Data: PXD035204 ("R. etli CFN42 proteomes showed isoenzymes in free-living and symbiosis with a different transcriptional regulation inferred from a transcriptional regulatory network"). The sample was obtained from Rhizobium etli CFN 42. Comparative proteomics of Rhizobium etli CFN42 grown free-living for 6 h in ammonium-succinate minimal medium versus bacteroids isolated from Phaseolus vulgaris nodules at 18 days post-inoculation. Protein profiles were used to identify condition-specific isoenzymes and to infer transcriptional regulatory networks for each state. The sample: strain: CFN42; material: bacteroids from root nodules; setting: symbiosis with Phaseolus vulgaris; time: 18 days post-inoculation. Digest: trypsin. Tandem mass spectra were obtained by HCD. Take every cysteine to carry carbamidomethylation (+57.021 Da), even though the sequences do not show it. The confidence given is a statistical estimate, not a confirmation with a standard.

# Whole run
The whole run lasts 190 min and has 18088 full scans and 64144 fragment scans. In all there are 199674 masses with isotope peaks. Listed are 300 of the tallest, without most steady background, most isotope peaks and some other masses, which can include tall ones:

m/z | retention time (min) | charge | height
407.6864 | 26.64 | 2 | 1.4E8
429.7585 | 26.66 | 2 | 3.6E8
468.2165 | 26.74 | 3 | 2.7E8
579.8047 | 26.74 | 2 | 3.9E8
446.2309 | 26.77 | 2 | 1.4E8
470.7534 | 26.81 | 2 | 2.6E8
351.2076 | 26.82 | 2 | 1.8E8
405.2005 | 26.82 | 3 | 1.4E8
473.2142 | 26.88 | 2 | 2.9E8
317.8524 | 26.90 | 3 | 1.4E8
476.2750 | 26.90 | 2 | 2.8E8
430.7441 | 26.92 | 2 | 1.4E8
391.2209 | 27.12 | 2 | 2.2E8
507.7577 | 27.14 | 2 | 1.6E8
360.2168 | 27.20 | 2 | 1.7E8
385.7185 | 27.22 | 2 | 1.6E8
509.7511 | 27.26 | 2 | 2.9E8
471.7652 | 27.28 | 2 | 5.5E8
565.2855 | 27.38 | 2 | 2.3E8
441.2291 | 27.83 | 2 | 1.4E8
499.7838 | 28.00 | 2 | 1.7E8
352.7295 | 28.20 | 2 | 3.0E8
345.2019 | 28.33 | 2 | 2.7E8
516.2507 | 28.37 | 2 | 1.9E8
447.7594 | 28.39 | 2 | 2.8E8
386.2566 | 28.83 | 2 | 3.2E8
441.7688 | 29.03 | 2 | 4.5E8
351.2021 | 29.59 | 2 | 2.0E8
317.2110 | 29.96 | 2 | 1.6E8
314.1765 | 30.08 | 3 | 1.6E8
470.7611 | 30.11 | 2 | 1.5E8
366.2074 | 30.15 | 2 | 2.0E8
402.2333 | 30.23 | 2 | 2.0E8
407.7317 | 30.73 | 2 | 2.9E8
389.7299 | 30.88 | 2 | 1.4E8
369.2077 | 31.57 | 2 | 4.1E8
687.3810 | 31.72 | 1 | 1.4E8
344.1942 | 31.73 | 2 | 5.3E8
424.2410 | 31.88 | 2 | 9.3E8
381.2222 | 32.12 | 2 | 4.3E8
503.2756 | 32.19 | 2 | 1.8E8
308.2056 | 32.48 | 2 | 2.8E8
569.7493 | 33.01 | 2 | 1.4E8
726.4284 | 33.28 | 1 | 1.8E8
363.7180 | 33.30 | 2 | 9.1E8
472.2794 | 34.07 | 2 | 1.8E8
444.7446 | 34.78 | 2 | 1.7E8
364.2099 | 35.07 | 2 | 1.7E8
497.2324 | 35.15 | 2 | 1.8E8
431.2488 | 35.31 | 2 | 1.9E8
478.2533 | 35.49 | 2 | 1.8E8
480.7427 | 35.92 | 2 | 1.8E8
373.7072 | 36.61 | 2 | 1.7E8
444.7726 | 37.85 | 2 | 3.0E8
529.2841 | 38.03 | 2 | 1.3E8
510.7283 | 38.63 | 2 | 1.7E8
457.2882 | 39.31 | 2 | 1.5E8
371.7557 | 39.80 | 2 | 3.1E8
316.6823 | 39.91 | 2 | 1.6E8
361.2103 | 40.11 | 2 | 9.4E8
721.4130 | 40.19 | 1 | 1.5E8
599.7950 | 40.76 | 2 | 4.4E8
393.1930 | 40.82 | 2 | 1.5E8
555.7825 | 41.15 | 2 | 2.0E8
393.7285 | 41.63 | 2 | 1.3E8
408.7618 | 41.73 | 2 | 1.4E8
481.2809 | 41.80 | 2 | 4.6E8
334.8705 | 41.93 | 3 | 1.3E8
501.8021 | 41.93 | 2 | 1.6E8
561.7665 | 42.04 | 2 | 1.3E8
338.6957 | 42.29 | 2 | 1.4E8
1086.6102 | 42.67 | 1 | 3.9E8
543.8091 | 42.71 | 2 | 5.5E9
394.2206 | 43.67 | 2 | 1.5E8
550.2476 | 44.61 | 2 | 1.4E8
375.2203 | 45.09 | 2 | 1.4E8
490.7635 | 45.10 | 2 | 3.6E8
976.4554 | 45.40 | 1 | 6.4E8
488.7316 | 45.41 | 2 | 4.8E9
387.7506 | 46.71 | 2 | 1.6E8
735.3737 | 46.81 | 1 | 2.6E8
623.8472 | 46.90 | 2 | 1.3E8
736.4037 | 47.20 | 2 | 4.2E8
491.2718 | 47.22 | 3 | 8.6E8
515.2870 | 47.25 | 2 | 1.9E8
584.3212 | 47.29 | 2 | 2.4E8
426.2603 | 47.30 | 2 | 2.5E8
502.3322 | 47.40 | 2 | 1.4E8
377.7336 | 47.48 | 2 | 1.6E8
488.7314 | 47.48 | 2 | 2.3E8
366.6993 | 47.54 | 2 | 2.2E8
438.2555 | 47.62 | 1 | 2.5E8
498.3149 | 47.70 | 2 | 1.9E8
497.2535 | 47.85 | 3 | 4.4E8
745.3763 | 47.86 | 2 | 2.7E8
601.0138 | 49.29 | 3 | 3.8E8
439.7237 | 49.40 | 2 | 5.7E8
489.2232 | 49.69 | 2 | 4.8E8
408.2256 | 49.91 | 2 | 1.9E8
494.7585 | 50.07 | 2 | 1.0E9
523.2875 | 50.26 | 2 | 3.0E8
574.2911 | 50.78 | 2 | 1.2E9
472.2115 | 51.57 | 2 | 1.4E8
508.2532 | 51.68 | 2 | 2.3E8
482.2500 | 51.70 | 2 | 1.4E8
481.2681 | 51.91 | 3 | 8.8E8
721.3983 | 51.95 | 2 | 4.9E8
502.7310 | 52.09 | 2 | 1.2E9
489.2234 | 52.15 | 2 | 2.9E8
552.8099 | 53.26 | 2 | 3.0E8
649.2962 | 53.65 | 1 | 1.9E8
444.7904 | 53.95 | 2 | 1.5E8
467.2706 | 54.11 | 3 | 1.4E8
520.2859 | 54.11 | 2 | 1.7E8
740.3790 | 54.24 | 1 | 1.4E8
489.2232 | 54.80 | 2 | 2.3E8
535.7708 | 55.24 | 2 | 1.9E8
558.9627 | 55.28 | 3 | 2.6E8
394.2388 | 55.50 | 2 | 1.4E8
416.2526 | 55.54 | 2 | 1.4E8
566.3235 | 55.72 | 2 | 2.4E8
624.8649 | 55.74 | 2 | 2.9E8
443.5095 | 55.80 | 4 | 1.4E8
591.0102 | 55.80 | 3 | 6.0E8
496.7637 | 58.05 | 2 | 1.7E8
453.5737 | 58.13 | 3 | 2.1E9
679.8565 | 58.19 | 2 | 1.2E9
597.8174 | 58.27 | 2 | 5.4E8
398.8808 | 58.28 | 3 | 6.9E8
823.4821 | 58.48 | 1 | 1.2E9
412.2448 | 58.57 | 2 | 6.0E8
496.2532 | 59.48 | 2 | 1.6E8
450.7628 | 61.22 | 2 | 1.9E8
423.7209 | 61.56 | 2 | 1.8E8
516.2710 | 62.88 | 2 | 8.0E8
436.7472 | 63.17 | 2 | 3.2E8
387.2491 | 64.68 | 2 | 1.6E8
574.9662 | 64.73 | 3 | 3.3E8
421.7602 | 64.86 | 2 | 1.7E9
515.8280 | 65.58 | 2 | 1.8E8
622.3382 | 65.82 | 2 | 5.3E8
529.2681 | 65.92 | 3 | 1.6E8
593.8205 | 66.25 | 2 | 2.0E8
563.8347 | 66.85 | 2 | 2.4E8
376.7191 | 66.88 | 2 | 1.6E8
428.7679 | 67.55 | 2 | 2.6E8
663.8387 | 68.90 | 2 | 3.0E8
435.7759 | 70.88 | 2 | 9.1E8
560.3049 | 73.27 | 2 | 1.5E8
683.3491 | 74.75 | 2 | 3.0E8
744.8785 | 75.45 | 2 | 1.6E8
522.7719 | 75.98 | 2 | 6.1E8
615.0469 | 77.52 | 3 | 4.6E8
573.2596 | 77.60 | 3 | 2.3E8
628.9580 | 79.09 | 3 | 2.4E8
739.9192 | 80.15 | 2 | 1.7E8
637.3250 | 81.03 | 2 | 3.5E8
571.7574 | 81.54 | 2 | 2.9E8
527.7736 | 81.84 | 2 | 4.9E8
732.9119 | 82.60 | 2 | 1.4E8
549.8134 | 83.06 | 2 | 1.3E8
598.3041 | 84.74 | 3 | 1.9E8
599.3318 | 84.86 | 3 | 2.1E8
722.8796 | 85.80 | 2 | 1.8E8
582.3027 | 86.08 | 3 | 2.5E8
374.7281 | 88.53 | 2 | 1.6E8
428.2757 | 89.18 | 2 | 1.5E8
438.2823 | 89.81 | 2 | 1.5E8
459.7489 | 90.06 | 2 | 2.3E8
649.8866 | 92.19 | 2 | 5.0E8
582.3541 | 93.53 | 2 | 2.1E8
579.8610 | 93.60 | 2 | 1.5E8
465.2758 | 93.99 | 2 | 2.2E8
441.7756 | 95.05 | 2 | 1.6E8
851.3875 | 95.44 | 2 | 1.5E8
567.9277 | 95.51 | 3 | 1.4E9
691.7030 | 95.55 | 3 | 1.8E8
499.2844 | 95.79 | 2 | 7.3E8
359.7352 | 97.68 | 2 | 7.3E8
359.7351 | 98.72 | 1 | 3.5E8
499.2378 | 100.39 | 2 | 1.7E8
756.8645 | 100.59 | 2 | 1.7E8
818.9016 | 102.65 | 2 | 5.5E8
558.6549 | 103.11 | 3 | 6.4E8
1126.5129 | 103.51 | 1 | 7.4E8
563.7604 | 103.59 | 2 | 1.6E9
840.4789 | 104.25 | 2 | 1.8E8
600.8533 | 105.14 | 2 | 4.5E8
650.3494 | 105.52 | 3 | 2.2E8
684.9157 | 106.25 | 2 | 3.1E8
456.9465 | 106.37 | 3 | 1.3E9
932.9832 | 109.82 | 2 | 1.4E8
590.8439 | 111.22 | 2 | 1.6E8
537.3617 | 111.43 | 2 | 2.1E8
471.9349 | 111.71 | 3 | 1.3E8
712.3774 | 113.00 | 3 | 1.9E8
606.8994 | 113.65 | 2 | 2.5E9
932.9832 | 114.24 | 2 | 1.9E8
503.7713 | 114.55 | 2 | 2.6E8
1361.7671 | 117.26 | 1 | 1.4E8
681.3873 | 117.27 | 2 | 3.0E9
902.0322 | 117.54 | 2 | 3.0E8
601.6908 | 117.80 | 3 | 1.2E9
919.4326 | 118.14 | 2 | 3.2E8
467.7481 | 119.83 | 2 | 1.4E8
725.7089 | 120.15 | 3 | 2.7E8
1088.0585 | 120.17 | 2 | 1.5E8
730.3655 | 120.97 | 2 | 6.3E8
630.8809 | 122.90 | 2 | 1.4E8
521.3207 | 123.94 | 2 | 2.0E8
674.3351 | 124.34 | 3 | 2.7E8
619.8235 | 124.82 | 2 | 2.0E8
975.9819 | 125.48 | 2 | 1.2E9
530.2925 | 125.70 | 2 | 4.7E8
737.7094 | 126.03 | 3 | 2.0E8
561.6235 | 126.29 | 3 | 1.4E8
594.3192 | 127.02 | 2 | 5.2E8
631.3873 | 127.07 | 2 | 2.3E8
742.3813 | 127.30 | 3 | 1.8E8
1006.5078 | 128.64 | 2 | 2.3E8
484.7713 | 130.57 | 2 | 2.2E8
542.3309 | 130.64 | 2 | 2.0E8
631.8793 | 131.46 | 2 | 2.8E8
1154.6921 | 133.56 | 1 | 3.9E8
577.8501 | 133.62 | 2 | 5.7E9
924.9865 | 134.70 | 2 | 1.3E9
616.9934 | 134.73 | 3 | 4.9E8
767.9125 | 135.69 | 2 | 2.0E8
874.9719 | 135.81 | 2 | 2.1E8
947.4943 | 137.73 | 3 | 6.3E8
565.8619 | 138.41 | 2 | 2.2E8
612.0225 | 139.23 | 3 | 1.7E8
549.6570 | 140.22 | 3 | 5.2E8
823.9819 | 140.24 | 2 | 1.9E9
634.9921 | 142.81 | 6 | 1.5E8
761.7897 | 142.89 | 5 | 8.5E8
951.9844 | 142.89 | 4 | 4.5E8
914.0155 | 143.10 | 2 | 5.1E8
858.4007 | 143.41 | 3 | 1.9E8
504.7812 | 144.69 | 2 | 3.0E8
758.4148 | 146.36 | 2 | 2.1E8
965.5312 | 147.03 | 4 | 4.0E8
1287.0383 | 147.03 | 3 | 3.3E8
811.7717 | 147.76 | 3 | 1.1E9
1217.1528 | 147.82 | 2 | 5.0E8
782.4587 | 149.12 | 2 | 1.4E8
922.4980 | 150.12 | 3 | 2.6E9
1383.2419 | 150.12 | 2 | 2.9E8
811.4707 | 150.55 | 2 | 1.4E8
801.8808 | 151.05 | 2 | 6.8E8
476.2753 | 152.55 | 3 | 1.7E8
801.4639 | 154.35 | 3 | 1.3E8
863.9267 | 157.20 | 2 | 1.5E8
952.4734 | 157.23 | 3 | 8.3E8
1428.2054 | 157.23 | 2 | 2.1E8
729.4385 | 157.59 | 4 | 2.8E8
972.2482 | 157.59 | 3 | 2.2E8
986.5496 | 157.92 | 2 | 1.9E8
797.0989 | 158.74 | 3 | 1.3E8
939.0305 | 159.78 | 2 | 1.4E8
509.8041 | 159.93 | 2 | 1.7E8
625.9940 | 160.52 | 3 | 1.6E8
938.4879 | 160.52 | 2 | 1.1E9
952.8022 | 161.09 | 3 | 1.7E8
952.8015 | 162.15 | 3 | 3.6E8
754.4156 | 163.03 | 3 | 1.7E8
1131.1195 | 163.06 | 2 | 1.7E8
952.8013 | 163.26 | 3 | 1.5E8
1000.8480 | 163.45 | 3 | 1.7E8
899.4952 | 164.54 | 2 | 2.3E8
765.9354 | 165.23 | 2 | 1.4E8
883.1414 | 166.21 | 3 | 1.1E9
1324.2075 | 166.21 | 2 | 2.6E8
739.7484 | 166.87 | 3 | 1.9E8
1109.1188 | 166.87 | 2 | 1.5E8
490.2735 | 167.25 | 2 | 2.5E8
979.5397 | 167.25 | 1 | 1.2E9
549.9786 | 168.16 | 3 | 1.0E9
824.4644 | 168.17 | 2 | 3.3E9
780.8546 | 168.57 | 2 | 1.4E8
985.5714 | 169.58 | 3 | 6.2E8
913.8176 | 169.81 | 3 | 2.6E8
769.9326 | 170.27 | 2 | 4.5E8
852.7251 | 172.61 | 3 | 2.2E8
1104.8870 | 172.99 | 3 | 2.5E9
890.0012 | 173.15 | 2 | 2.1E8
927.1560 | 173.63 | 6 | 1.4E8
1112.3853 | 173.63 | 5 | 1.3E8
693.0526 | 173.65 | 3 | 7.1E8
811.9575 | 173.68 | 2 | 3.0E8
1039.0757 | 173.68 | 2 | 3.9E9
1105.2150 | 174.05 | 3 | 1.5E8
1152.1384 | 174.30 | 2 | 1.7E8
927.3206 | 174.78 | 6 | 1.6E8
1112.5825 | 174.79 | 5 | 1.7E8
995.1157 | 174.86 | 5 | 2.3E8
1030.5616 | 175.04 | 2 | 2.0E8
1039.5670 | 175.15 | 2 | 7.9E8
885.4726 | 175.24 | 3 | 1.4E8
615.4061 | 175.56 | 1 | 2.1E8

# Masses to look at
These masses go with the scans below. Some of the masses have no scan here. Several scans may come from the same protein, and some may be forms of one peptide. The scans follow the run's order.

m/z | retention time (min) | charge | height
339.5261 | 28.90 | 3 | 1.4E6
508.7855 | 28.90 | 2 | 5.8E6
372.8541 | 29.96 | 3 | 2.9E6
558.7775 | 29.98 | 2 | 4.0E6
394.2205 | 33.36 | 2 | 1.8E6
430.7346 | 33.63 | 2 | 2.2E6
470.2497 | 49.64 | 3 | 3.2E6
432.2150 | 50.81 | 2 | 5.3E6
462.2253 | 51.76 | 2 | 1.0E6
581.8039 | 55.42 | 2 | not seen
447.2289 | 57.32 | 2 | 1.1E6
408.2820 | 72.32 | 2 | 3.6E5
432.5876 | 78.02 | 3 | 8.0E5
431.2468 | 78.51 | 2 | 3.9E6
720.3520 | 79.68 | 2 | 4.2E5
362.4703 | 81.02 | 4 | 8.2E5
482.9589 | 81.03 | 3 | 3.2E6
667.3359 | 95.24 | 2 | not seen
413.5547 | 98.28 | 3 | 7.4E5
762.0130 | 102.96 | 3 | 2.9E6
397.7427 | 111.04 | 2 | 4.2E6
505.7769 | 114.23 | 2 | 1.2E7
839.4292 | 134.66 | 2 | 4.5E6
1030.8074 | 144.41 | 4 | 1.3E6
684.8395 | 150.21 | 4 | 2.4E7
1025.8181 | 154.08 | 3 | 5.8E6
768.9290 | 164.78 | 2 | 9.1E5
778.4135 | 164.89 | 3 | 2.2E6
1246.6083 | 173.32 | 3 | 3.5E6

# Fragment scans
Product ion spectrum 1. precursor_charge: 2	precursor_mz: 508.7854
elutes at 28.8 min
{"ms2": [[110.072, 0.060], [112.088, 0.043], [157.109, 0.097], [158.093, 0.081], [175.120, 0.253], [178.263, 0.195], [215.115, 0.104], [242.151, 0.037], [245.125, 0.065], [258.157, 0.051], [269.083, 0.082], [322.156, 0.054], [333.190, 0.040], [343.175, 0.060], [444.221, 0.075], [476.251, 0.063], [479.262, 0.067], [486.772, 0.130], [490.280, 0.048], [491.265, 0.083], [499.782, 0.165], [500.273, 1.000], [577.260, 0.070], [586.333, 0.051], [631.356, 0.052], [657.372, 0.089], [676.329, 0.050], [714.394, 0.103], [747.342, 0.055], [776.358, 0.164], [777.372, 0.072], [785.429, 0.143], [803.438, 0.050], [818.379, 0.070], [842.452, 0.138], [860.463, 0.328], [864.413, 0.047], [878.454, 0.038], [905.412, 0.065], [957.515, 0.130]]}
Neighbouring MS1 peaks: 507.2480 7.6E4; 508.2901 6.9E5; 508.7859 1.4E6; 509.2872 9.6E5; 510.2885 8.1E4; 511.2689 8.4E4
Interpreted peaks: 175.120 [y1]; 631.356 [y7]; 803.438 [y9]; 860.463 [y10]; 586.333 [b6]; 657.372 [b7]; 714.394 [b8]; 785.429 [b9]; 842.452 [b10]; 157.109 [y1-18]; 158.093 [y1-17]; 215.115 [y2-17]; 343.175 [y4-17]; 499.782 [precursor-18^2]; 500.273 [precursor-17^2]; 242.151 [internal LAG]; 112.088 [immonium R-17]
Best match: RGTASLAGAGR
Assignment confidence: 99%
Protein: Phenylalanine--tRNA ligase beta subunit (pheT, Q2KDJ9)
Another precursor seems to contribute: GPSTVEDASR, 2+, precursor 509.74. Ions: 333.190 [y3]; 577.260 [y5]; 676.329 [y6]; 777.372 [y7]; 864.413 [y8]

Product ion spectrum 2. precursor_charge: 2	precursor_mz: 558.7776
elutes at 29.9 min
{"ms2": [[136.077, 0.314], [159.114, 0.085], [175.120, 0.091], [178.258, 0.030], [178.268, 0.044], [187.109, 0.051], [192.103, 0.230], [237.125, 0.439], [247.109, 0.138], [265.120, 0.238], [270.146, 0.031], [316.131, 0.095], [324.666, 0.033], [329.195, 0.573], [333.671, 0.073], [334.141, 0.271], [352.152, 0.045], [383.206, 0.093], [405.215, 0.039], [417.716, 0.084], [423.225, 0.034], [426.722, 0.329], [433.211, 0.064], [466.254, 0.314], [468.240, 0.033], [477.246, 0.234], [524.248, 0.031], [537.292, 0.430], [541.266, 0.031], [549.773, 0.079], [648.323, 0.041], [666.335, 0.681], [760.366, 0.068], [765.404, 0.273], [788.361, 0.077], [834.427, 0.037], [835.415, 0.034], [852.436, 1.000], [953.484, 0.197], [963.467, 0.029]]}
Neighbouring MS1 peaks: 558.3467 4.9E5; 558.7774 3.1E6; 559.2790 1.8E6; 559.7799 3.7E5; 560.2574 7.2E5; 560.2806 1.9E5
Interpreted peaks: 175.120 [y1]; 329.195 [y3]; 466.254 [y4]; 537.292 [y5]; 666.335 [y6]; 333.671 [y6^2]; 765.404 [y7]; 383.206 [y7^2]; 852.436 [y8]; 426.722 [y8^2]; 953.484 [y9]; 477.246 [y9^2]; 265.120 [b2]; 352.152 [b3]; 788.361 [b7]; 648.323 [y6-18]; 324.666 [y6-18^2]; 834.427 [y8-18]; 835.415 [y8-17]; 417.716 [y8-18^2]; 468.240 [y9-18^2]; 247.109 [b2-18]; 334.141 [b3-18]; 433.211 [b4-18]; 237.125 [a2]; 760.366 [a7]; 549.773 [precursor-18^2]; 159.114 [internal SV-28]; 187.109 [internal SV]; 136.077 [immonium Y]
Best match: YTSVEAHPGR
Assignment confidence: 99%
Protein: Acetolactate synthase II, large subunit protein (ilvG, Q2K690)

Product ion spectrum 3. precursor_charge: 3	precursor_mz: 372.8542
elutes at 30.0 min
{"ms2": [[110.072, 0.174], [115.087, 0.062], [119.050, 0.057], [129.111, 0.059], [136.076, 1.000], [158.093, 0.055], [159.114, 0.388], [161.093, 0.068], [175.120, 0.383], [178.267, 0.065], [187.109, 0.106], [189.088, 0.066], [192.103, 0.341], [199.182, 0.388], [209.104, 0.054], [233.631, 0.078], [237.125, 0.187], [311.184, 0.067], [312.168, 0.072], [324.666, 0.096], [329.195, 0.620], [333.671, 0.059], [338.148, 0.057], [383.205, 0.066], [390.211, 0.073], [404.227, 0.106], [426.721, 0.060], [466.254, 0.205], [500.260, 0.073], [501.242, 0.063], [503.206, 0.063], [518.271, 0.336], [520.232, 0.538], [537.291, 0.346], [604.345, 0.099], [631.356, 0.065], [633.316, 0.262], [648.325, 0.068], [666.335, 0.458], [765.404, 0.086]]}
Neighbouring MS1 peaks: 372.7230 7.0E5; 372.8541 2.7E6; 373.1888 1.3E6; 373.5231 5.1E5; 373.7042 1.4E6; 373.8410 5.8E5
Same neutral mass as scan 2, at another charge and at about the same time. The peaks in common include scan 2's y3, y4, y5, y6, y6^2, y7, y7^2 and y8^2.
Interpreted peaks: 175.120 [y1]; 329.195 [y3]; 466.254 [y4]; 233.631 [y4^2]; 537.291 [y5]; 666.335 [y6]; 333.671 [y6^2]; 765.404 [y7]; 383.205 [y7^2]; 426.721 [y8^2]; 158.093 [y1-17]; 311.184 [y3-18]; 312.168 [y3-17]; 648.325 [y6-18]; 324.666 [y6-18^2]; 237.125 [a2]; 159.114 [internal SV-28]; 161.093 [internal TS-28]; 187.109 [internal SV]; 189.088 [internal TS]; 209.104 [internal AH]; 338.148 [internal EAH]; 110.072 [immonium H]; 136.076 [immonium Y]
Best match: YTSVEAHPGR
Assignment confidence: 99%
Protein: Acetolactate synthase II, large subunit protein (ilvG, Q2K690)

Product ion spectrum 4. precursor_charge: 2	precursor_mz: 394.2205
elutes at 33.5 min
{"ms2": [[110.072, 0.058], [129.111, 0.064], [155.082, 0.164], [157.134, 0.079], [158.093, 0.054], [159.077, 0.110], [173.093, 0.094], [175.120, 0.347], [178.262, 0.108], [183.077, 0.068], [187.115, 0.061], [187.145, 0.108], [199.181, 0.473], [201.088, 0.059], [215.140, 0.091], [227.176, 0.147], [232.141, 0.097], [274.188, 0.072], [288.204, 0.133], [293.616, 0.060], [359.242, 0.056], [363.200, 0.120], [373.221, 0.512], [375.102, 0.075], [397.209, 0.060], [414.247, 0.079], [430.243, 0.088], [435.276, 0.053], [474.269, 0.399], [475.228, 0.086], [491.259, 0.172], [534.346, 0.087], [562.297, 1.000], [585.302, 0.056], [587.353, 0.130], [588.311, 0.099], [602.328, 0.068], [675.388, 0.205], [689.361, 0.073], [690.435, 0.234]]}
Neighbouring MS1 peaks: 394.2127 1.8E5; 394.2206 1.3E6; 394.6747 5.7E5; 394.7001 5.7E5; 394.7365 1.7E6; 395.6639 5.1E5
Interpreted peaks: 175.120 [y1]; 373.221 [y3]; 474.269 [y4]; 587.353 [y5]; 201.088 [b2]; 158.093 [y1-17]; 183.077 [b2-18]; 397.209 [b4-18]; 173.093 [a2]
Best match: EAITPTR
Assignment confidence: 75%
Also possible: anything else (25%)
Protein: Acetolactate synthase II, large subunit protein (ilvG, Q2K690), if the peptide is right

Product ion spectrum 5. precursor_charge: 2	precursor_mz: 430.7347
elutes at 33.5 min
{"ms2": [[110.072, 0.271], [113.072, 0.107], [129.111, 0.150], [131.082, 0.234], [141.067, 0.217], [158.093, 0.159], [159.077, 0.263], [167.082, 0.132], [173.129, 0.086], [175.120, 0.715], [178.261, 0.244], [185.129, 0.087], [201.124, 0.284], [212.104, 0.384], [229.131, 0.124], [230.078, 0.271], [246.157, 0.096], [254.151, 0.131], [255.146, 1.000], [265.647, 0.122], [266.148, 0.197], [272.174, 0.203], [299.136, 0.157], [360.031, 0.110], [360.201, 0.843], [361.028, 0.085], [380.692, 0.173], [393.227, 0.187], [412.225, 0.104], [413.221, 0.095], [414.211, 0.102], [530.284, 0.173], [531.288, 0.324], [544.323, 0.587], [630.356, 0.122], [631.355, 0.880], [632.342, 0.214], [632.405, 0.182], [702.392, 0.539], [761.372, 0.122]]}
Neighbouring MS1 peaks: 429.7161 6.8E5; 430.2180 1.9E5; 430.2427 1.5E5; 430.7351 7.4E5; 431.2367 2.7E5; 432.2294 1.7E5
Interpreted peaks: 175.120 [y1]; 360.201 [y4]; 544.323 [y6]; 631.355 [y7]; 702.392 [y8]; 159.077 [b2]; 158.093 [y1-17]; 414.211 [y5-17]; 141.067 [b2-18]; 212.104 [b3-18]; 299.136 [b4-18]; 412.225 [b5-18]; 131.082 [a2]; 173.129 [internal SL-28]; 185.129 [internal LA]; 201.124 [internal SL]
Best match: GTASLAGAGR
Assignment confidence: 98%
Protein: Phenylalanine--tRNA ligase beta subunit (pheT, Q2KDJ9)

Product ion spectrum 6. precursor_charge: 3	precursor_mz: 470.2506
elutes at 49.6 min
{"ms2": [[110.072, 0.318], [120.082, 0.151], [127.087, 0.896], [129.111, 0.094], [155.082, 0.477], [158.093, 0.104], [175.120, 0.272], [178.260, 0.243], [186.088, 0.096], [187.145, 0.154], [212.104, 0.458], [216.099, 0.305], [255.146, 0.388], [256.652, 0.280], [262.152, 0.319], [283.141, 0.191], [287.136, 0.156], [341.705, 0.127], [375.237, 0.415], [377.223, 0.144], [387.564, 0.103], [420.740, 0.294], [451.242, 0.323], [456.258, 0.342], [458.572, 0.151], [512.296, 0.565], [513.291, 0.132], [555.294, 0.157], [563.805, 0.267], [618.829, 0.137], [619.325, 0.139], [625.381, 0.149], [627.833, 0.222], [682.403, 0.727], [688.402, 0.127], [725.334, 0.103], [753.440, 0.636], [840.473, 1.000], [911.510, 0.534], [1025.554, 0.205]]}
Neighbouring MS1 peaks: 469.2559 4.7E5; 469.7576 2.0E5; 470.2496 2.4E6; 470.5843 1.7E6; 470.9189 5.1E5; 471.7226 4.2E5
Interpreted peaks: 175.120 [y1]; 262.152 [y2]; 375.237 [y3]; 512.296 [y4]; 256.652 [y4^2]; 625.381 [y5]; 682.403 [y6]; 341.705 [y6^2]; 753.440 [y7]; 377.223 [y7^2]; 840.473 [y8]; 420.740 [y8^2]; 911.510 [y9]; 456.258 [y9^2]; 1025.554 [y10]; 563.805 [y11^2]; 627.833 [y13^2]; 451.242 [y14^3]; 155.082 [b2]; 212.104 [b3]; 283.141 [b4]; 158.093 [y1-17]; 555.294 [y11-17^2]; 618.829 [y13-18^2]; 619.325 [y13-17^2]; 127.087 [a2]; 255.146 [a4]; 186.088 [internal NA]; 216.099 [internal TN]; 287.136 [internal ATN]; 110.072 [immonium H]
Best match: GPGATNASAGLHISR
Assignment confidence: 99%
Protein: Acetolactate synthase II, large subunit protein (ilvG, Q2K690)

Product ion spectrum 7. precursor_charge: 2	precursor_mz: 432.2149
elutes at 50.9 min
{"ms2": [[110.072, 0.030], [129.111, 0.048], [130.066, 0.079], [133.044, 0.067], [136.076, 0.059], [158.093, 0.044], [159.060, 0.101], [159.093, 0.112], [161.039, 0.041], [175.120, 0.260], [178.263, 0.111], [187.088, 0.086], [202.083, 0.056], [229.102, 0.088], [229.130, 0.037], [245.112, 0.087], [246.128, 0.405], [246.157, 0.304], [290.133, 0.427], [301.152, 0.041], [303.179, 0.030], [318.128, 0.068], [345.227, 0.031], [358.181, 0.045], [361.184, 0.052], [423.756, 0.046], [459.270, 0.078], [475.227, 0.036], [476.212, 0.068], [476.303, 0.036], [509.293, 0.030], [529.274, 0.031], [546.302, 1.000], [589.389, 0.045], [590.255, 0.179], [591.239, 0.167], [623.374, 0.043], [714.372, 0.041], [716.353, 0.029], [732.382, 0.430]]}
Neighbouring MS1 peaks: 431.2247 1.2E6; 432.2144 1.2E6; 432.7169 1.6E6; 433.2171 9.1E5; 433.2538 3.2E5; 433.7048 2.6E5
Interpreted peaks: 175.120 [y1]; 246.157 [y2]; 345.227 [y3]; 459.270 [y4]; 546.302 [y5]; 732.382 [y6]; 318.128 [b2]; 158.093 [y1-17]; 229.130 [y2-17]; 529.274 [y5-17]; 714.372 [y6-18]; 358.181 [y6-17^2]; 290.133 [a2]; 202.083 [internal SN]; 301.152 [internal SNV]; 159.093 [immonium W]
Best match: MWSNVAR
Assignment confidence: 99%
Protein: Phenylalanine--tRNA ligase beta subunit (pheT, Q2KDJ9)

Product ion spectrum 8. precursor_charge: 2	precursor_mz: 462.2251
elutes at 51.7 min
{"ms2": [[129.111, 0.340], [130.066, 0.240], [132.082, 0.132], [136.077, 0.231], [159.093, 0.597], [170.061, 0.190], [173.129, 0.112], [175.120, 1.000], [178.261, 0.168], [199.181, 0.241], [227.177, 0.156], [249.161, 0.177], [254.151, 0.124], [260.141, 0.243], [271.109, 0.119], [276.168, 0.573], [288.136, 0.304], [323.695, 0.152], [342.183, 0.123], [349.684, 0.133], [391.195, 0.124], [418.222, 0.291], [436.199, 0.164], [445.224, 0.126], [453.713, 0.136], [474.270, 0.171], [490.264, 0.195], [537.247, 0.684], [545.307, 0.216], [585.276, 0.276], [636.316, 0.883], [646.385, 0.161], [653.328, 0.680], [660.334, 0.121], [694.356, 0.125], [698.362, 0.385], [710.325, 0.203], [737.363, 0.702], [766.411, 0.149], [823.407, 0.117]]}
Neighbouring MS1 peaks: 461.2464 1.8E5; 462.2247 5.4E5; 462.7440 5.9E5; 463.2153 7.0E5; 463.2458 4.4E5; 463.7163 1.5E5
Interpreted peaks: 175.120 [y1]; 276.168 [y2]; 436.199 [y3]; 537.247 [y4]; 636.316 [y5]; 737.363 [y6]; 288.136 [b2]; 260.141 [a2]; 453.713 [precursor-17^2]; 159.093 [immonium W]
Best match: WTVTCTR
Assignment confidence: 99%
Protein: Glycosyltransferase protein (redB, Q2K032)
Another precursor seems to contribute: ASIYVDTR, 2+, precursor 462.74. Ions: 391.195 [y3]; 490.264 [y4]; 653.328 [y5]; 766.411 [y6]

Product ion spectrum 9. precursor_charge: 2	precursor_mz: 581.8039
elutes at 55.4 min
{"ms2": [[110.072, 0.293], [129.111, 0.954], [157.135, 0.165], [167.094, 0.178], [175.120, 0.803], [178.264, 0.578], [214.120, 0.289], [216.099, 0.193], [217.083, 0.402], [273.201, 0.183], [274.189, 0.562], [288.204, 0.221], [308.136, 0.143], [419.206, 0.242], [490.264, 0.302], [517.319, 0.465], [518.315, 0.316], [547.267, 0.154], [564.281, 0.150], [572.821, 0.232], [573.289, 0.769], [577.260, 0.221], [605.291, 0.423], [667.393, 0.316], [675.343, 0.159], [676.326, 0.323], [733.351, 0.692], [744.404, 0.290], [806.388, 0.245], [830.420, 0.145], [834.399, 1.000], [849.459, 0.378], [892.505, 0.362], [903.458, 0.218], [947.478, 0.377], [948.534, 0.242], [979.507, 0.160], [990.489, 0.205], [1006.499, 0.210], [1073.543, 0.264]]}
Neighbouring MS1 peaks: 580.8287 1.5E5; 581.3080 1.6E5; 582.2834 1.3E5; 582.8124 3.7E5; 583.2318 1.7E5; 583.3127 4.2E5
Interpreted peaks: 175.120 [y1]; 744.404 [y8]; 1006.499 [y10]; 419.206 [b3]; 129.111 [a1]; 573.289 [precursor-17^2]; 214.120 [internal AAA]
Best match: RFDEAAAGLGR
Assignment confidence: 90%
Protein: Exodeoxyribonuclease 7 large subunit (xseA, Q2KDI7)
Another precursor seems to contribute: TDLTQDVSER, 2+, precursor 582.28. Ions: 217.083 [b2]; 490.264 [y4]; 605.291 [y5]; 733.351 [y6]; 834.399 [y7]; 947.478 [y8]

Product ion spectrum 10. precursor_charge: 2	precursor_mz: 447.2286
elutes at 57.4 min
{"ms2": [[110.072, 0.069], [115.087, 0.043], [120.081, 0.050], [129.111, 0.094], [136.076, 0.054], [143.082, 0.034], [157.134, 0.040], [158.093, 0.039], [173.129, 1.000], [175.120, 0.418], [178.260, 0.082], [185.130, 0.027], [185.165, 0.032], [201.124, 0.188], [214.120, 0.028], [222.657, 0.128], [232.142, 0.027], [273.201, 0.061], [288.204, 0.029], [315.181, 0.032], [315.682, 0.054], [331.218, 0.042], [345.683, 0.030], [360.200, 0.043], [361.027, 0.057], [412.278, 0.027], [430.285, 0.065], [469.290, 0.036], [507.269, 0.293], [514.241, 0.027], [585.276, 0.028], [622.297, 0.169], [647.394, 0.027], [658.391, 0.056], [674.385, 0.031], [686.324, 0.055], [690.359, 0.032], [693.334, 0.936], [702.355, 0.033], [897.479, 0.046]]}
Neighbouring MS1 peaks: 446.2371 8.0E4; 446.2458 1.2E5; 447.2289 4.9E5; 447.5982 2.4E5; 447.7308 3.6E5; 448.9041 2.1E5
Interpreted peaks: 175.120 [y1]; 232.142 [y2]; 360.200 [y3]; 507.269 [y4]; 622.297 [y5]; 693.334 [y6]; 201.124 [b2]; 158.093 [y1-17]; 173.129 [a2]; 157.134 [internal IA-28]; 185.130 [internal IA]; 120.081 [immonium F]
Best match: SIADFQGR
Assignment confidence: 99%
Protein: tRNA dimethylallyltransferase (miaA, Q2K6H4)

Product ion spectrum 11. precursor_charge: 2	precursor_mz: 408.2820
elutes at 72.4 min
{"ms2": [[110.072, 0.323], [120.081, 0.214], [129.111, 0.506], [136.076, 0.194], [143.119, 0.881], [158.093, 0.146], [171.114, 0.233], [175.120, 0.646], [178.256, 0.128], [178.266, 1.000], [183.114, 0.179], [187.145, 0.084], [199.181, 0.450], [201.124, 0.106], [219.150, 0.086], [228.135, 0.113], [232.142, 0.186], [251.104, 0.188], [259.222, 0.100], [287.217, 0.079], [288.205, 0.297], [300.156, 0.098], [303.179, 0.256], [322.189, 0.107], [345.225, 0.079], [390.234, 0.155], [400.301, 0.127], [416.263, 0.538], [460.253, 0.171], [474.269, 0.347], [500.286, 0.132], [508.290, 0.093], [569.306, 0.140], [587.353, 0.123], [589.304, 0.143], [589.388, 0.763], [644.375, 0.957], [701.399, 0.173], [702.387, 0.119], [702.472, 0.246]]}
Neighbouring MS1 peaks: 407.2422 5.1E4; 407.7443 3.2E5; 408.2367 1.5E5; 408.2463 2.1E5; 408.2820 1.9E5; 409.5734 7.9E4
Interpreted peaks: nothing assigned
Best match: none found

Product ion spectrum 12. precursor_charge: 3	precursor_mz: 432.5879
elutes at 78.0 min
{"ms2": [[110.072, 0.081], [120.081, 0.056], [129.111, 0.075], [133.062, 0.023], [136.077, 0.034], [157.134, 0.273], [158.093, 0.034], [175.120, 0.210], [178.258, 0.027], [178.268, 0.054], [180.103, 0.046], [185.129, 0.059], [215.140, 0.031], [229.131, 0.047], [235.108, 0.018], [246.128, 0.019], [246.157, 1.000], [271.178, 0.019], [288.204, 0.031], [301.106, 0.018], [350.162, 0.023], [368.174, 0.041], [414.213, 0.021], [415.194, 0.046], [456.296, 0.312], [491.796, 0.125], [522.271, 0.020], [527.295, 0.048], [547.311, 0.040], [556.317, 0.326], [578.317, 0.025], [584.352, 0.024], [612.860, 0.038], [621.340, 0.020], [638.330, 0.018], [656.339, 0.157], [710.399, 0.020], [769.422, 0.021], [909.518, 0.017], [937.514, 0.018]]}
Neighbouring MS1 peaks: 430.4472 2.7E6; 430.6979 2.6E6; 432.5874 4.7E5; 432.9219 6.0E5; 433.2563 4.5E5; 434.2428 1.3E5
Interpreted peaks: 175.120 [y1]; 288.204 [y2]; 456.296 [y4]; 491.796 [y9^2]; 556.317 [y10^2]; 612.860 [y11^2]; 185.129 [b2]; 937.514 [b9]; 158.093 [y1-17]; 271.178 [y2-17]; 710.399 [y6-17]; 547.311 [y10-18^2]; 157.134 [a2]; 909.518 [a9]
Best match: ALEAAIRDPALR
Assignment confidence: 99%
Protein: Glycosyltransferase protein (redB, Q2K032)

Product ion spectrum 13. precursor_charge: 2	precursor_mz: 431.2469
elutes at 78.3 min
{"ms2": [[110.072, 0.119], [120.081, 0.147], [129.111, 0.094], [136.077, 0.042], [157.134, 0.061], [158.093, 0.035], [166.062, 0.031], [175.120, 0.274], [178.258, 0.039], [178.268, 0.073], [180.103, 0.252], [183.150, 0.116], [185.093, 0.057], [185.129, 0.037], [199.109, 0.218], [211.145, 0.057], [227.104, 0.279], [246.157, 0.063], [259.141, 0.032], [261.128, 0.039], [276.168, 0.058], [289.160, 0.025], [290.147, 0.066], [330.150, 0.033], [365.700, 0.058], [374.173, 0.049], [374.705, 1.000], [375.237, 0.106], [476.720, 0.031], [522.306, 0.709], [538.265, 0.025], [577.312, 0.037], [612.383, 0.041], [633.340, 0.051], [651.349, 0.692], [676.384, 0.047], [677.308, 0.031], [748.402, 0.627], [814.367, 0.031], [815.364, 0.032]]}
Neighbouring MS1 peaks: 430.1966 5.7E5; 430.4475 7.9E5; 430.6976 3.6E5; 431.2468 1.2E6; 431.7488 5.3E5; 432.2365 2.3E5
Interpreted peaks: 175.120 [y1]; 276.168 [y2]; 375.237 [y3]; 522.306 [y4]; 651.349 [y5]; 748.402 [y6]; 374.705 [y6^2]; 211.145 [b2]; 158.093 [y1-17]; 259.141 [y2-17]; 633.340 [y5-18]; 365.700 [y6-18^2]; 183.150 [a2]; 199.109 [internal PE-28]; 227.104 [internal PE]; 374.173 [internal PEF]; 120.081 [immonium F]
Best match: IPEFVTR
Assignment confidence: 98%
Protein: Acetolactate synthase II, large subunit protein (ilvG, Q2K690)

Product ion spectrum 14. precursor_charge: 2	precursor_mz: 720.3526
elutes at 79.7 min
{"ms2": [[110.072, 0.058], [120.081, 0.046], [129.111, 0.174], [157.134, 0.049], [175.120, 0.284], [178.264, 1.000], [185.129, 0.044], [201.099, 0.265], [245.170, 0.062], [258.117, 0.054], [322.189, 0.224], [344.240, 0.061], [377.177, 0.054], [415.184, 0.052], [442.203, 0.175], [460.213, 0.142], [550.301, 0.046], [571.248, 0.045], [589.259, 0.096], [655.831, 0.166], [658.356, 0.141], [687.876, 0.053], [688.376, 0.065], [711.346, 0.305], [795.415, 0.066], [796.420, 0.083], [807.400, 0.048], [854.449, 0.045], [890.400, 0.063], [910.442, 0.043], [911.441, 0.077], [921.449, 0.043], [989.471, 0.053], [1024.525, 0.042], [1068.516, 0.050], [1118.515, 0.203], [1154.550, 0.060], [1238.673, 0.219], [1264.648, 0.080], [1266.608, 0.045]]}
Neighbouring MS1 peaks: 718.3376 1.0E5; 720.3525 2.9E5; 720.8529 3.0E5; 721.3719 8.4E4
Interpreted peaks: 175.120 [y1]; 322.189 [y2]; 550.301 [y4]; 807.400 [y6]; 1154.550 [y9]; 655.831 [y10^2]; 890.400 [b7]; 989.471 [b8]; 1118.515 [b9]; 711.346 [precursor-18^2]; 120.081 [immonium F]
Best match: EREAFQEVEFR
Assignment confidence: 99%
Protein: Acetolactate synthase II, large subunit protein (ilvG, Q2K690)

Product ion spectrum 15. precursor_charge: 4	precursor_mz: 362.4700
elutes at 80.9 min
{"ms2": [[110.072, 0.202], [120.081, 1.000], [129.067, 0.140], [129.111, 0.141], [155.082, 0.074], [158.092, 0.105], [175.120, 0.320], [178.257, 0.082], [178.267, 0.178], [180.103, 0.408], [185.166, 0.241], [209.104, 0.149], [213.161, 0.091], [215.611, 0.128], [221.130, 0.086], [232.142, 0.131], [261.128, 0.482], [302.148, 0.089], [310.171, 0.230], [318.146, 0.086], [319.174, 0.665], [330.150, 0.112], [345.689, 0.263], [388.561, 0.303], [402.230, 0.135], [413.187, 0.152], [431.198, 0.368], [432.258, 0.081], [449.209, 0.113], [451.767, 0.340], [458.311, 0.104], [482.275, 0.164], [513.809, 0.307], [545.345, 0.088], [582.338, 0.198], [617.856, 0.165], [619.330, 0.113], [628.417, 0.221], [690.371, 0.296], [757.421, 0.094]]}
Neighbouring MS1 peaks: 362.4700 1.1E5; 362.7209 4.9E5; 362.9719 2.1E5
Interpreted peaks: 175.120 [y1]; 232.142 [y2]; 319.174 [y3]; 432.258 [y4]; 545.345 [y5]; 757.421 [y7]; 513.809 [y9^2]; 582.338 [y10^2]; 388.561 [y10^3]; 617.856 [y11^2]; 213.161 [b2]; 451.767 [b8^2]; 158.092 [y1-17]; 302.148 [y3-17]; 185.166 [a2]; 482.275 [internal LRPD]; 110.072 [immonium H]
Best match: VIAHLRPDLLSGR
Assignment confidence: 99%
Protein: Exodeoxyribonuclease 7 large subunit (xseA, Q2KDI7)

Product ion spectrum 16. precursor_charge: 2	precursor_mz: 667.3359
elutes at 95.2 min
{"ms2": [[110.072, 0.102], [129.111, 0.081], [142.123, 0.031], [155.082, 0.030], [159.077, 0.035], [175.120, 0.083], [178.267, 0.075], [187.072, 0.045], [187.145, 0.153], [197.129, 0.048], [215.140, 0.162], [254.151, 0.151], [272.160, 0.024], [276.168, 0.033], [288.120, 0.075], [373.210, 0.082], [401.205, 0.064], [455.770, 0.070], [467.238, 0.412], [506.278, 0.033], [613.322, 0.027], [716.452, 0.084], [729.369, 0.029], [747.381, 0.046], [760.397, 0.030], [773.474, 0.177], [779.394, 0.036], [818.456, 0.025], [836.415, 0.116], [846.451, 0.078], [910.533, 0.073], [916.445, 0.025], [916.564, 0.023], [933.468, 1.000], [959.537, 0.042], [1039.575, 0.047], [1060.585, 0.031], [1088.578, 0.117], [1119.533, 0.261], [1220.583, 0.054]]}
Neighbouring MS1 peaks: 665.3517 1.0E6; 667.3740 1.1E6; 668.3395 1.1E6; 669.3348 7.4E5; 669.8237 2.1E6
Interpreted peaks: 175.120 [y1]; 276.168 [y2]; 506.278 [y4]; 779.394 [y6]; 836.415 [y7]; 933.468 [y8]; 467.238 [y8^2]; 1119.533 [y10]; 1220.583 [y11]; 215.140 [b2]; 272.160 [b3]; 401.205 [b4]; 916.445 [y8-17]; 197.129 [b2-18]; 254.151 [b3-18]; 187.145 [a2]; 373.210 [a4]; 155.082 [internal PG]; 159.077 [internal TG]; 187.072 [internal GE]; 288.120 [internal TGE]
Best match: LTGEPGICMVTR
Assignment confidence: 99%
Protein: Acetolactate synthase II, large subunit protein (ilvG, Q2K690)

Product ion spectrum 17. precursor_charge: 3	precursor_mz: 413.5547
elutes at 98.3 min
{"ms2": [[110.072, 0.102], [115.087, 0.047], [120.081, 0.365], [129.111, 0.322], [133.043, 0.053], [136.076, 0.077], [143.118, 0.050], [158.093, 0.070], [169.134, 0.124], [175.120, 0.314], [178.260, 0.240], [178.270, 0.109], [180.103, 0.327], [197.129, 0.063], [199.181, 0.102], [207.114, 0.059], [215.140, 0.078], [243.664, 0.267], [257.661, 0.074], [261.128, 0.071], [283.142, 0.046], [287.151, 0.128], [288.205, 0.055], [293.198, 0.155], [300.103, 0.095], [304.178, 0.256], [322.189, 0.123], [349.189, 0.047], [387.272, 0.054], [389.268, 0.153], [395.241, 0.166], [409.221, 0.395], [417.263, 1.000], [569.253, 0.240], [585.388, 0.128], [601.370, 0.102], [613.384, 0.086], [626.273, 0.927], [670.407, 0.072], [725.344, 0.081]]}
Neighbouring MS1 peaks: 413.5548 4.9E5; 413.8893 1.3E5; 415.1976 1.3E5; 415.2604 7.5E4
Interpreted peaks: 175.120 [y1]; 322.189 [y2]; 409.221 [y3]; 569.253 [y4]; 626.273 [y5]; 725.344 [y6]; 304.178 [b2]; 417.263 [b3]; 257.661 [b4^2]; 613.384 [b5]; 670.407 [b6]; 158.093 [y1-17]; 287.151 [b2-17]; 389.268 [a3]; 585.388 [a5]; 169.134 [internal PV-28]; 197.129 [internal PV]; 120.081 [immonium F]; 133.043 [immonium C(cam)]
Best match: FRLPVGCSFR
Assignment confidence: 99%
Protein: Acetolactate synthase II, large subunit protein (ilvG, Q2K690)

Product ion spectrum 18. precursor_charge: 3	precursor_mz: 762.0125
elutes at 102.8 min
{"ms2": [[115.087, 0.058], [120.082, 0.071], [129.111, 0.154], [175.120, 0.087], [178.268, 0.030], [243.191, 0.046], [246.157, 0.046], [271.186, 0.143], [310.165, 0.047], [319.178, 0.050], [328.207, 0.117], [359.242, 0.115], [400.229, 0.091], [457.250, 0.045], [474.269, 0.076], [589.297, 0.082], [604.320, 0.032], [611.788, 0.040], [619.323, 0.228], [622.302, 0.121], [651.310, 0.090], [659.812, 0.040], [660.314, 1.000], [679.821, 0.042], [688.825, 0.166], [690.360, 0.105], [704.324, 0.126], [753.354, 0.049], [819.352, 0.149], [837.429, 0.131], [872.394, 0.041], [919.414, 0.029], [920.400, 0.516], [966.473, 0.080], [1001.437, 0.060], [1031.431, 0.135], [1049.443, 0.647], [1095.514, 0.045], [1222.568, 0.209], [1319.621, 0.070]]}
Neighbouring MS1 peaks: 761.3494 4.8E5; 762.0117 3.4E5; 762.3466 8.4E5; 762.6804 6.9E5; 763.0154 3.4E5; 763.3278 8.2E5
Interpreted peaks: 175.120 [y1]; 619.323 [y5]; 310.165 [y5^2]; 690.360 [y6]; 837.429 [y7]; 966.473 [y8]; 1095.514 [y9]; 872.394 [b9]; 1001.437 [b10]; 120.082 [immonium F]
Best match: AYGGHGETVESTEEFAPAFER
Assignment confidence: 90%
Protein: Acetolactate synthase II, large subunit protein (ilvG, Q2K690)

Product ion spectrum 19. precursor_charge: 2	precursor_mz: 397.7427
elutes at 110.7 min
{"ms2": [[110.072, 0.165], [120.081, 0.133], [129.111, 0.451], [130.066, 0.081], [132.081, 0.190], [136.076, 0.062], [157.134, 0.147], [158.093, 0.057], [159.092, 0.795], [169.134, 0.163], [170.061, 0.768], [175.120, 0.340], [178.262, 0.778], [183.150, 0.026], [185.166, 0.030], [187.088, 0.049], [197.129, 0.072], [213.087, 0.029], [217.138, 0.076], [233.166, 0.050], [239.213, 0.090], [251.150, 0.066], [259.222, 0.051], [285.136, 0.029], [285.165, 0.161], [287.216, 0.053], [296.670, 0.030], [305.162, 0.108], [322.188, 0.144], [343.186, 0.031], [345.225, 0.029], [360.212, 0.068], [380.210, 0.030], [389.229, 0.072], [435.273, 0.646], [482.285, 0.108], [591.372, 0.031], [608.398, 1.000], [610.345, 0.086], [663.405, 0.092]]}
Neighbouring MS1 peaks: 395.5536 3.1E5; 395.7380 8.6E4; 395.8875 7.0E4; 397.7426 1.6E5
Interpreted peaks: nothing assigned
Best match: unassigned

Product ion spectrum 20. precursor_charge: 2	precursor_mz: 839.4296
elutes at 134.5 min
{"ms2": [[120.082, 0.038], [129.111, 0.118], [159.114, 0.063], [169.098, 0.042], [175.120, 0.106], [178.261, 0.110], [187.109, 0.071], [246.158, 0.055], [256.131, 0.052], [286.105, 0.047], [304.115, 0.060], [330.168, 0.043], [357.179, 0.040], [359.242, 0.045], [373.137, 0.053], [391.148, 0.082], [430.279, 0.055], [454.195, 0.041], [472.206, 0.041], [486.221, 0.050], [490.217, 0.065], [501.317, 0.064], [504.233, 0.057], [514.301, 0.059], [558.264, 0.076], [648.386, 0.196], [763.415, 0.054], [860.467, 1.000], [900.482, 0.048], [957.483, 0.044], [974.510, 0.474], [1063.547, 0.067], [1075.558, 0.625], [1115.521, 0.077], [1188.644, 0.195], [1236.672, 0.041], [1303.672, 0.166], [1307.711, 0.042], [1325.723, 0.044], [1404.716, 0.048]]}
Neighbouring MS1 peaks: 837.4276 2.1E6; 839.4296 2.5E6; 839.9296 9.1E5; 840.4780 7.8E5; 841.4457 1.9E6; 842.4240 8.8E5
Interpreted peaks: 175.120 [y1]; 246.158 [y2]; 359.242 [y3]; 430.279 [y4]; 501.317 [y5]; 648.386 [y6]; 763.415 [y7]; 860.467 [y8]; 974.510 [y9]; 1075.558 [y10]; 1188.644 [y11]; 1303.672 [y12]; 1404.716 [y13]; 187.109 [b2]; 490.217 [b5]; 957.483 [y9-17]; 169.098 [b2-18]; 256.131 [b3-18]; 357.179 [b4-18]; 472.206 [b5-18]; 159.114 [a2]; 286.105 [internal STD-18]; 304.115 [internal STD]; 330.168 [internal TDL]; 391.148 [internal SSTD]; 120.082 [immonium F]
Best match: VSSTDLTNPDFAALAR
Assignment confidence: 99%
Protein: Acetolactate synthase II, large subunit protein (ilvG, Q2K690)

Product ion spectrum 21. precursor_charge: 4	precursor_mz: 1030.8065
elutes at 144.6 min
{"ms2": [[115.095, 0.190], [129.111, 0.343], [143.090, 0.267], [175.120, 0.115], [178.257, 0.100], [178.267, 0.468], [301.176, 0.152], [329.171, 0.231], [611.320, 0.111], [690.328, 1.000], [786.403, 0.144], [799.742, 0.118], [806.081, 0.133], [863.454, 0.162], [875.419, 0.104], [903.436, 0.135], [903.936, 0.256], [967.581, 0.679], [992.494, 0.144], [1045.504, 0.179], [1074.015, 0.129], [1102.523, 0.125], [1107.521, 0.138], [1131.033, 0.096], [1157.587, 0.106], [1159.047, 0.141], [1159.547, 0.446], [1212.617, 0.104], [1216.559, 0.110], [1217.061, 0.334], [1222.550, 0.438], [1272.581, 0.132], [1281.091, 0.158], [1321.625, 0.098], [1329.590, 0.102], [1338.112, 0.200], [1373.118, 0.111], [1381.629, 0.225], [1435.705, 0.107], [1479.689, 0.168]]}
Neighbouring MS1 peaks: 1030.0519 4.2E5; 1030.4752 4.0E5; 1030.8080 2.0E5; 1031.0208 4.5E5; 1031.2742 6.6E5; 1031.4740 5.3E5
Interpreted peaks: nothing assigned
Best match: none found

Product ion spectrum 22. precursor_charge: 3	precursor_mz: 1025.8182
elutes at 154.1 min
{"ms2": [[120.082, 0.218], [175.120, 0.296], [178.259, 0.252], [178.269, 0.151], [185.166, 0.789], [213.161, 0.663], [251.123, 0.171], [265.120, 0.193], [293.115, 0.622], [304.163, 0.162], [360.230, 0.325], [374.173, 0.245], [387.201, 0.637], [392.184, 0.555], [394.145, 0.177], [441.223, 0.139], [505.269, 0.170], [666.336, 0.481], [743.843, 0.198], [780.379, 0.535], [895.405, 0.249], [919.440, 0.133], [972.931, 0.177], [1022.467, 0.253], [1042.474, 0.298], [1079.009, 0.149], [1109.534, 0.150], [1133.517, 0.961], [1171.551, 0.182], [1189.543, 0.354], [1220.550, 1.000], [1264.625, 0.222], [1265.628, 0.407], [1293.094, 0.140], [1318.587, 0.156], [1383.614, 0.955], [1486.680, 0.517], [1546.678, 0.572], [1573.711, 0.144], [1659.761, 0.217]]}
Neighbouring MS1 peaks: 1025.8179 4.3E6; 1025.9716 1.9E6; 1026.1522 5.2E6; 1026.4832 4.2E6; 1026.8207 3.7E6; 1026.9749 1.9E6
Interpreted peaks: 175.120 [y1]; 304.163 [y2]; 441.223 [y3]; 666.336 [y5]; 780.379 [y6]; 895.405 [y7]; 1042.474 [y8]; 1189.543 [y9]; 1318.587 [y10]; 1486.680 [y12]; 743.843 [y12^2]; 1573.711 [y13]; 972.931 [y16^2]; 1022.467 [y17^2]; 1079.009 [y18^2]; 1171.551 [y20^2]; 1293.094 [y22^2]; 213.161 [b2]; 360.230 [b3]; 919.440 [b8]; 185.166 [a2]; 394.145 [internal FMD]; 120.082 [immonium F]
Best match: VIFMDQGQIVEQNSPAEFFDNPQHER
Assignment confidence: 99%
Protein: General L-amino acid ABC transporter, ATP-binding protein (aapP, Q2K905)
Another precursor seems to contribute: EYVLYYSPELYEDPDR, 2+, precursor 1025.97. Ions: 293.115 [b2]; 387.201 [y3]; 392.184 [b3]; 505.269 [b4]; 1133.517 [y9]; 1220.550 [y10]; 1383.614 [y11]; 1546.678 [y12]; 1659.761 [y13]

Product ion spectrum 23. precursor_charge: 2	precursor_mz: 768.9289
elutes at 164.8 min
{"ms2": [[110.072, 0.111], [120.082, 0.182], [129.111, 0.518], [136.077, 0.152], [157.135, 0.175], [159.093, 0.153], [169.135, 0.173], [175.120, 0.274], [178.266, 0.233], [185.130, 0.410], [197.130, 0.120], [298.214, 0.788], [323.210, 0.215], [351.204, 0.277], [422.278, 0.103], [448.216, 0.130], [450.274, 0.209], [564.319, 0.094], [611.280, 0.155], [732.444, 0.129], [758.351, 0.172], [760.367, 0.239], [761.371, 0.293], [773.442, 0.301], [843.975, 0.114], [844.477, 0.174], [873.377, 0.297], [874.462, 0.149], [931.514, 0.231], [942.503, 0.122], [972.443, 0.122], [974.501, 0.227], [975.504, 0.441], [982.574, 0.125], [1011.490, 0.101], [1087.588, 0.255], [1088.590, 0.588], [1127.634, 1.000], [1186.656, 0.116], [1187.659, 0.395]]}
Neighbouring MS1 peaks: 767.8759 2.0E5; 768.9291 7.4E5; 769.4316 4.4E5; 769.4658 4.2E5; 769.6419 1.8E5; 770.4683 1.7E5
Interpreted peaks: 175.120 [y1]; 760.367 [y6]; 974.501 [y8]; 1087.588 [y9]; 1186.656 [y10]; 351.204 [b4]; 450.274 [b5]; 323.210 [a4]; 422.278 [a5]
Best match: PGPVVLTLPEDMLR
Assignment confidence: 90%
Protein: Acetolactate synthase II, large subunit protein (ilvG, Q2K690)

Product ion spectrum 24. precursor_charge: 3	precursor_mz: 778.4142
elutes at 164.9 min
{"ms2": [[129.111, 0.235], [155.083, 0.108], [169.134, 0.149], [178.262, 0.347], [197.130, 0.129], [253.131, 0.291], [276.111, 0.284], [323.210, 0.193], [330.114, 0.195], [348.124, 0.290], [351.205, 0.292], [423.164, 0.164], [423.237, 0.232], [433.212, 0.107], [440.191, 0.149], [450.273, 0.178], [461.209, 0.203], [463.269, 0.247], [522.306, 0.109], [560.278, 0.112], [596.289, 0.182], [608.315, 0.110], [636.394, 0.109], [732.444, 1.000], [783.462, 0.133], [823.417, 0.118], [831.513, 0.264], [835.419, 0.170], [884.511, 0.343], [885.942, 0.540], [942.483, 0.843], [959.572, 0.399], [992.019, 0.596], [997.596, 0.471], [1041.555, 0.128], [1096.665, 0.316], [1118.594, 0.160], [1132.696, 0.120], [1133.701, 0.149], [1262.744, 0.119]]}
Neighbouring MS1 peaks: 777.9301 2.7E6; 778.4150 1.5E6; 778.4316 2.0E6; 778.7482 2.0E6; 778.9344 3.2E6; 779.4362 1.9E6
Interpreted peaks: 608.315 [y10^2]; 835.419 [y14^2]; 885.942 [y15^2]; 942.483 [y16^2]; 992.019 [y17^2]; 1041.555 [y18^2]; 155.083 [b2]; 351.205 [b4]; 450.273 [b5]; 323.210 [a4]
Best match: PGPVVLTLPEDMLRDEVEAPR
Assignment confidence: 90%
Protein: Acetolactate synthase II, large subunit protein (ilvG, Q2K690)

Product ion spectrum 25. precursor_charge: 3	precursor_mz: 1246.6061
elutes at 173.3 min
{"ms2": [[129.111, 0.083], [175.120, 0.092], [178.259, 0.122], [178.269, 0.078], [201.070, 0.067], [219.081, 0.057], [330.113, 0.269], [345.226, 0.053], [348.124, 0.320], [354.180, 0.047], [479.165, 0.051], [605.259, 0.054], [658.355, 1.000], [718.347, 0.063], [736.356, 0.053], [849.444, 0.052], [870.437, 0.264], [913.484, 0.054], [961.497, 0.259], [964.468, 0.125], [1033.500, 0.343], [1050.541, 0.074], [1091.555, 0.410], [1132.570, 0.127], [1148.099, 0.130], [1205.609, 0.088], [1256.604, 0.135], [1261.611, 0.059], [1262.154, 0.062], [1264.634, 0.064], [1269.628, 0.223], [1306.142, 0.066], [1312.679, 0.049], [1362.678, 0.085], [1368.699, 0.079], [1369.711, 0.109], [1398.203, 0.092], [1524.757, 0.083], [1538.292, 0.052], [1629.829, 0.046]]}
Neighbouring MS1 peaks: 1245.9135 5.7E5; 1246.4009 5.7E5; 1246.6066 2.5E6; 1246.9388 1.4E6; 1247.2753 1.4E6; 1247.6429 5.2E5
Interpreted peaks: 175.120 [y1]; 345.226 [y3]; 658.355 [y6]; 870.437 [y8]; 1033.500 [y9]; 1132.570 [y10]; 1269.628 [y11]; 1368.699 [y12]; 961.497 [y17^2]; 1091.555 [y19^2]; 1148.099 [y20^2]; 1205.609 [y21^2]; 1262.154 [y22^2]; 1629.829 [y29^2]; 219.081 [b2]; 348.124 [b3]; 479.165 [b4]; 201.070 [b2-18]; 330.113 [b3-18]; 354.180 [internal PQQ]; 1369.711 [y12 iso1]
Best match: MSEMPSSSYTLIDIPYPQQSLVHVYPDPSELGR picked at isotope +1
Assignment confidence: 99%
Protein: Acetolactate synthase II, large subunit protein (ilvG, Q2K690)

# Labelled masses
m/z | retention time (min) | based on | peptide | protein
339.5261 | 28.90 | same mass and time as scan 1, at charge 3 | RGTASLAGAGR | pheT
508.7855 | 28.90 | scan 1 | RGTASLAGAGR | pheT
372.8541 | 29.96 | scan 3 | YTSVEAHPGR | ilvG
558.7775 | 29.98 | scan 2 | YTSVEAHPGR | ilvG
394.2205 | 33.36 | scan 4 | EAITPTR (uncertain) | ilvG, if the peptide is right
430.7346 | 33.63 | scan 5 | GTASLAGAGR | pheT
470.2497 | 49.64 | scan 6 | GPGATNASAGLHISR | ilvG
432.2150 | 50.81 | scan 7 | MWSNVAR | pheT
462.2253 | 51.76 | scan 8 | WTVTCTR | redB
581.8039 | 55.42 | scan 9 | RFDEAAAGLGR | xseA
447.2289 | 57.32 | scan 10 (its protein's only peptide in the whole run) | SIADFQGR | miaA (rests on one peptide)
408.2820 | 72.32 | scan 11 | unlabelled | -
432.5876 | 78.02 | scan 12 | ALEAAIRDPALR | redB
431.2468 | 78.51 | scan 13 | IPEFVTR | ilvG
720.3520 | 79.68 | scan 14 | EREAFQEVEFR | ilvG
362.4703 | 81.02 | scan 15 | VIAHLRPDLLSGR | xseA
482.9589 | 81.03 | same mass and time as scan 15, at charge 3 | VIAHLRPDLLSGR | xseA
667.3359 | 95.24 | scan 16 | LTGEPGICMVTR | ilvG
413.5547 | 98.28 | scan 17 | FRLPVGCSFR | ilvG
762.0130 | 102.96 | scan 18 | AYGGHGETVESTEEFAPAFER | ilvG
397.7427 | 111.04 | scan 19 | unlabelled | -
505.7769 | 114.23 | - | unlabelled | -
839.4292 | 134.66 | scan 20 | VSSTDLTNPDFAALAR | ilvG
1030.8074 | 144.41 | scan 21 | unlabelled | -
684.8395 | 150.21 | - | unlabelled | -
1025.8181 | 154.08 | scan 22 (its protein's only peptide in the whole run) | VIFMDQGQIVEQNSPAEFFDNPQHER | aapP (rests on one peptide)
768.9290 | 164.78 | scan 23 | PGPVVLTLPEDMLR | ilvG
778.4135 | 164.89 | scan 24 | PGPVVLTLPEDMLRDEVEAPR | ilvG
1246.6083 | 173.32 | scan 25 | MSEMPSSSYTLIDIPYPQQSLVHVYPDPSELGR picked at isotope +1 | ilvG

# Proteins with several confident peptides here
- Scans 1, 5 and 7: 3 peptides of Phenylalanine--tRNA ligase beta subunit (pheT, Q2KDJ9). These scans cover residues 594-611 of its 807 residues.
- Scans 2, 3, 6, 13, 14, 16, 17, 18, 20, 23, 24 and 25: 11 peptides of Acetolactate synthase II, large subunit protein (ilvG, Q2K690). These scans cover residues 62-88, 107-117, 136-142, 152-172, 176-185, 225-234, 275-307 and 482-518 of its 552 residues. Scan 4 may belong here too.
- Scans 8 and 12: 2 peptides of Glycosyltransferase protein (redB, Q2K032). These scans cover residues 136-142 and 328-339 of its 375 residues.
- Scans 9 and 15: 2 peptides of Exodeoxyribonuclease 7 large subunit (xseA, Q2KDI7). These scans cover residues 328-338 and 354-366 of its 526 residues.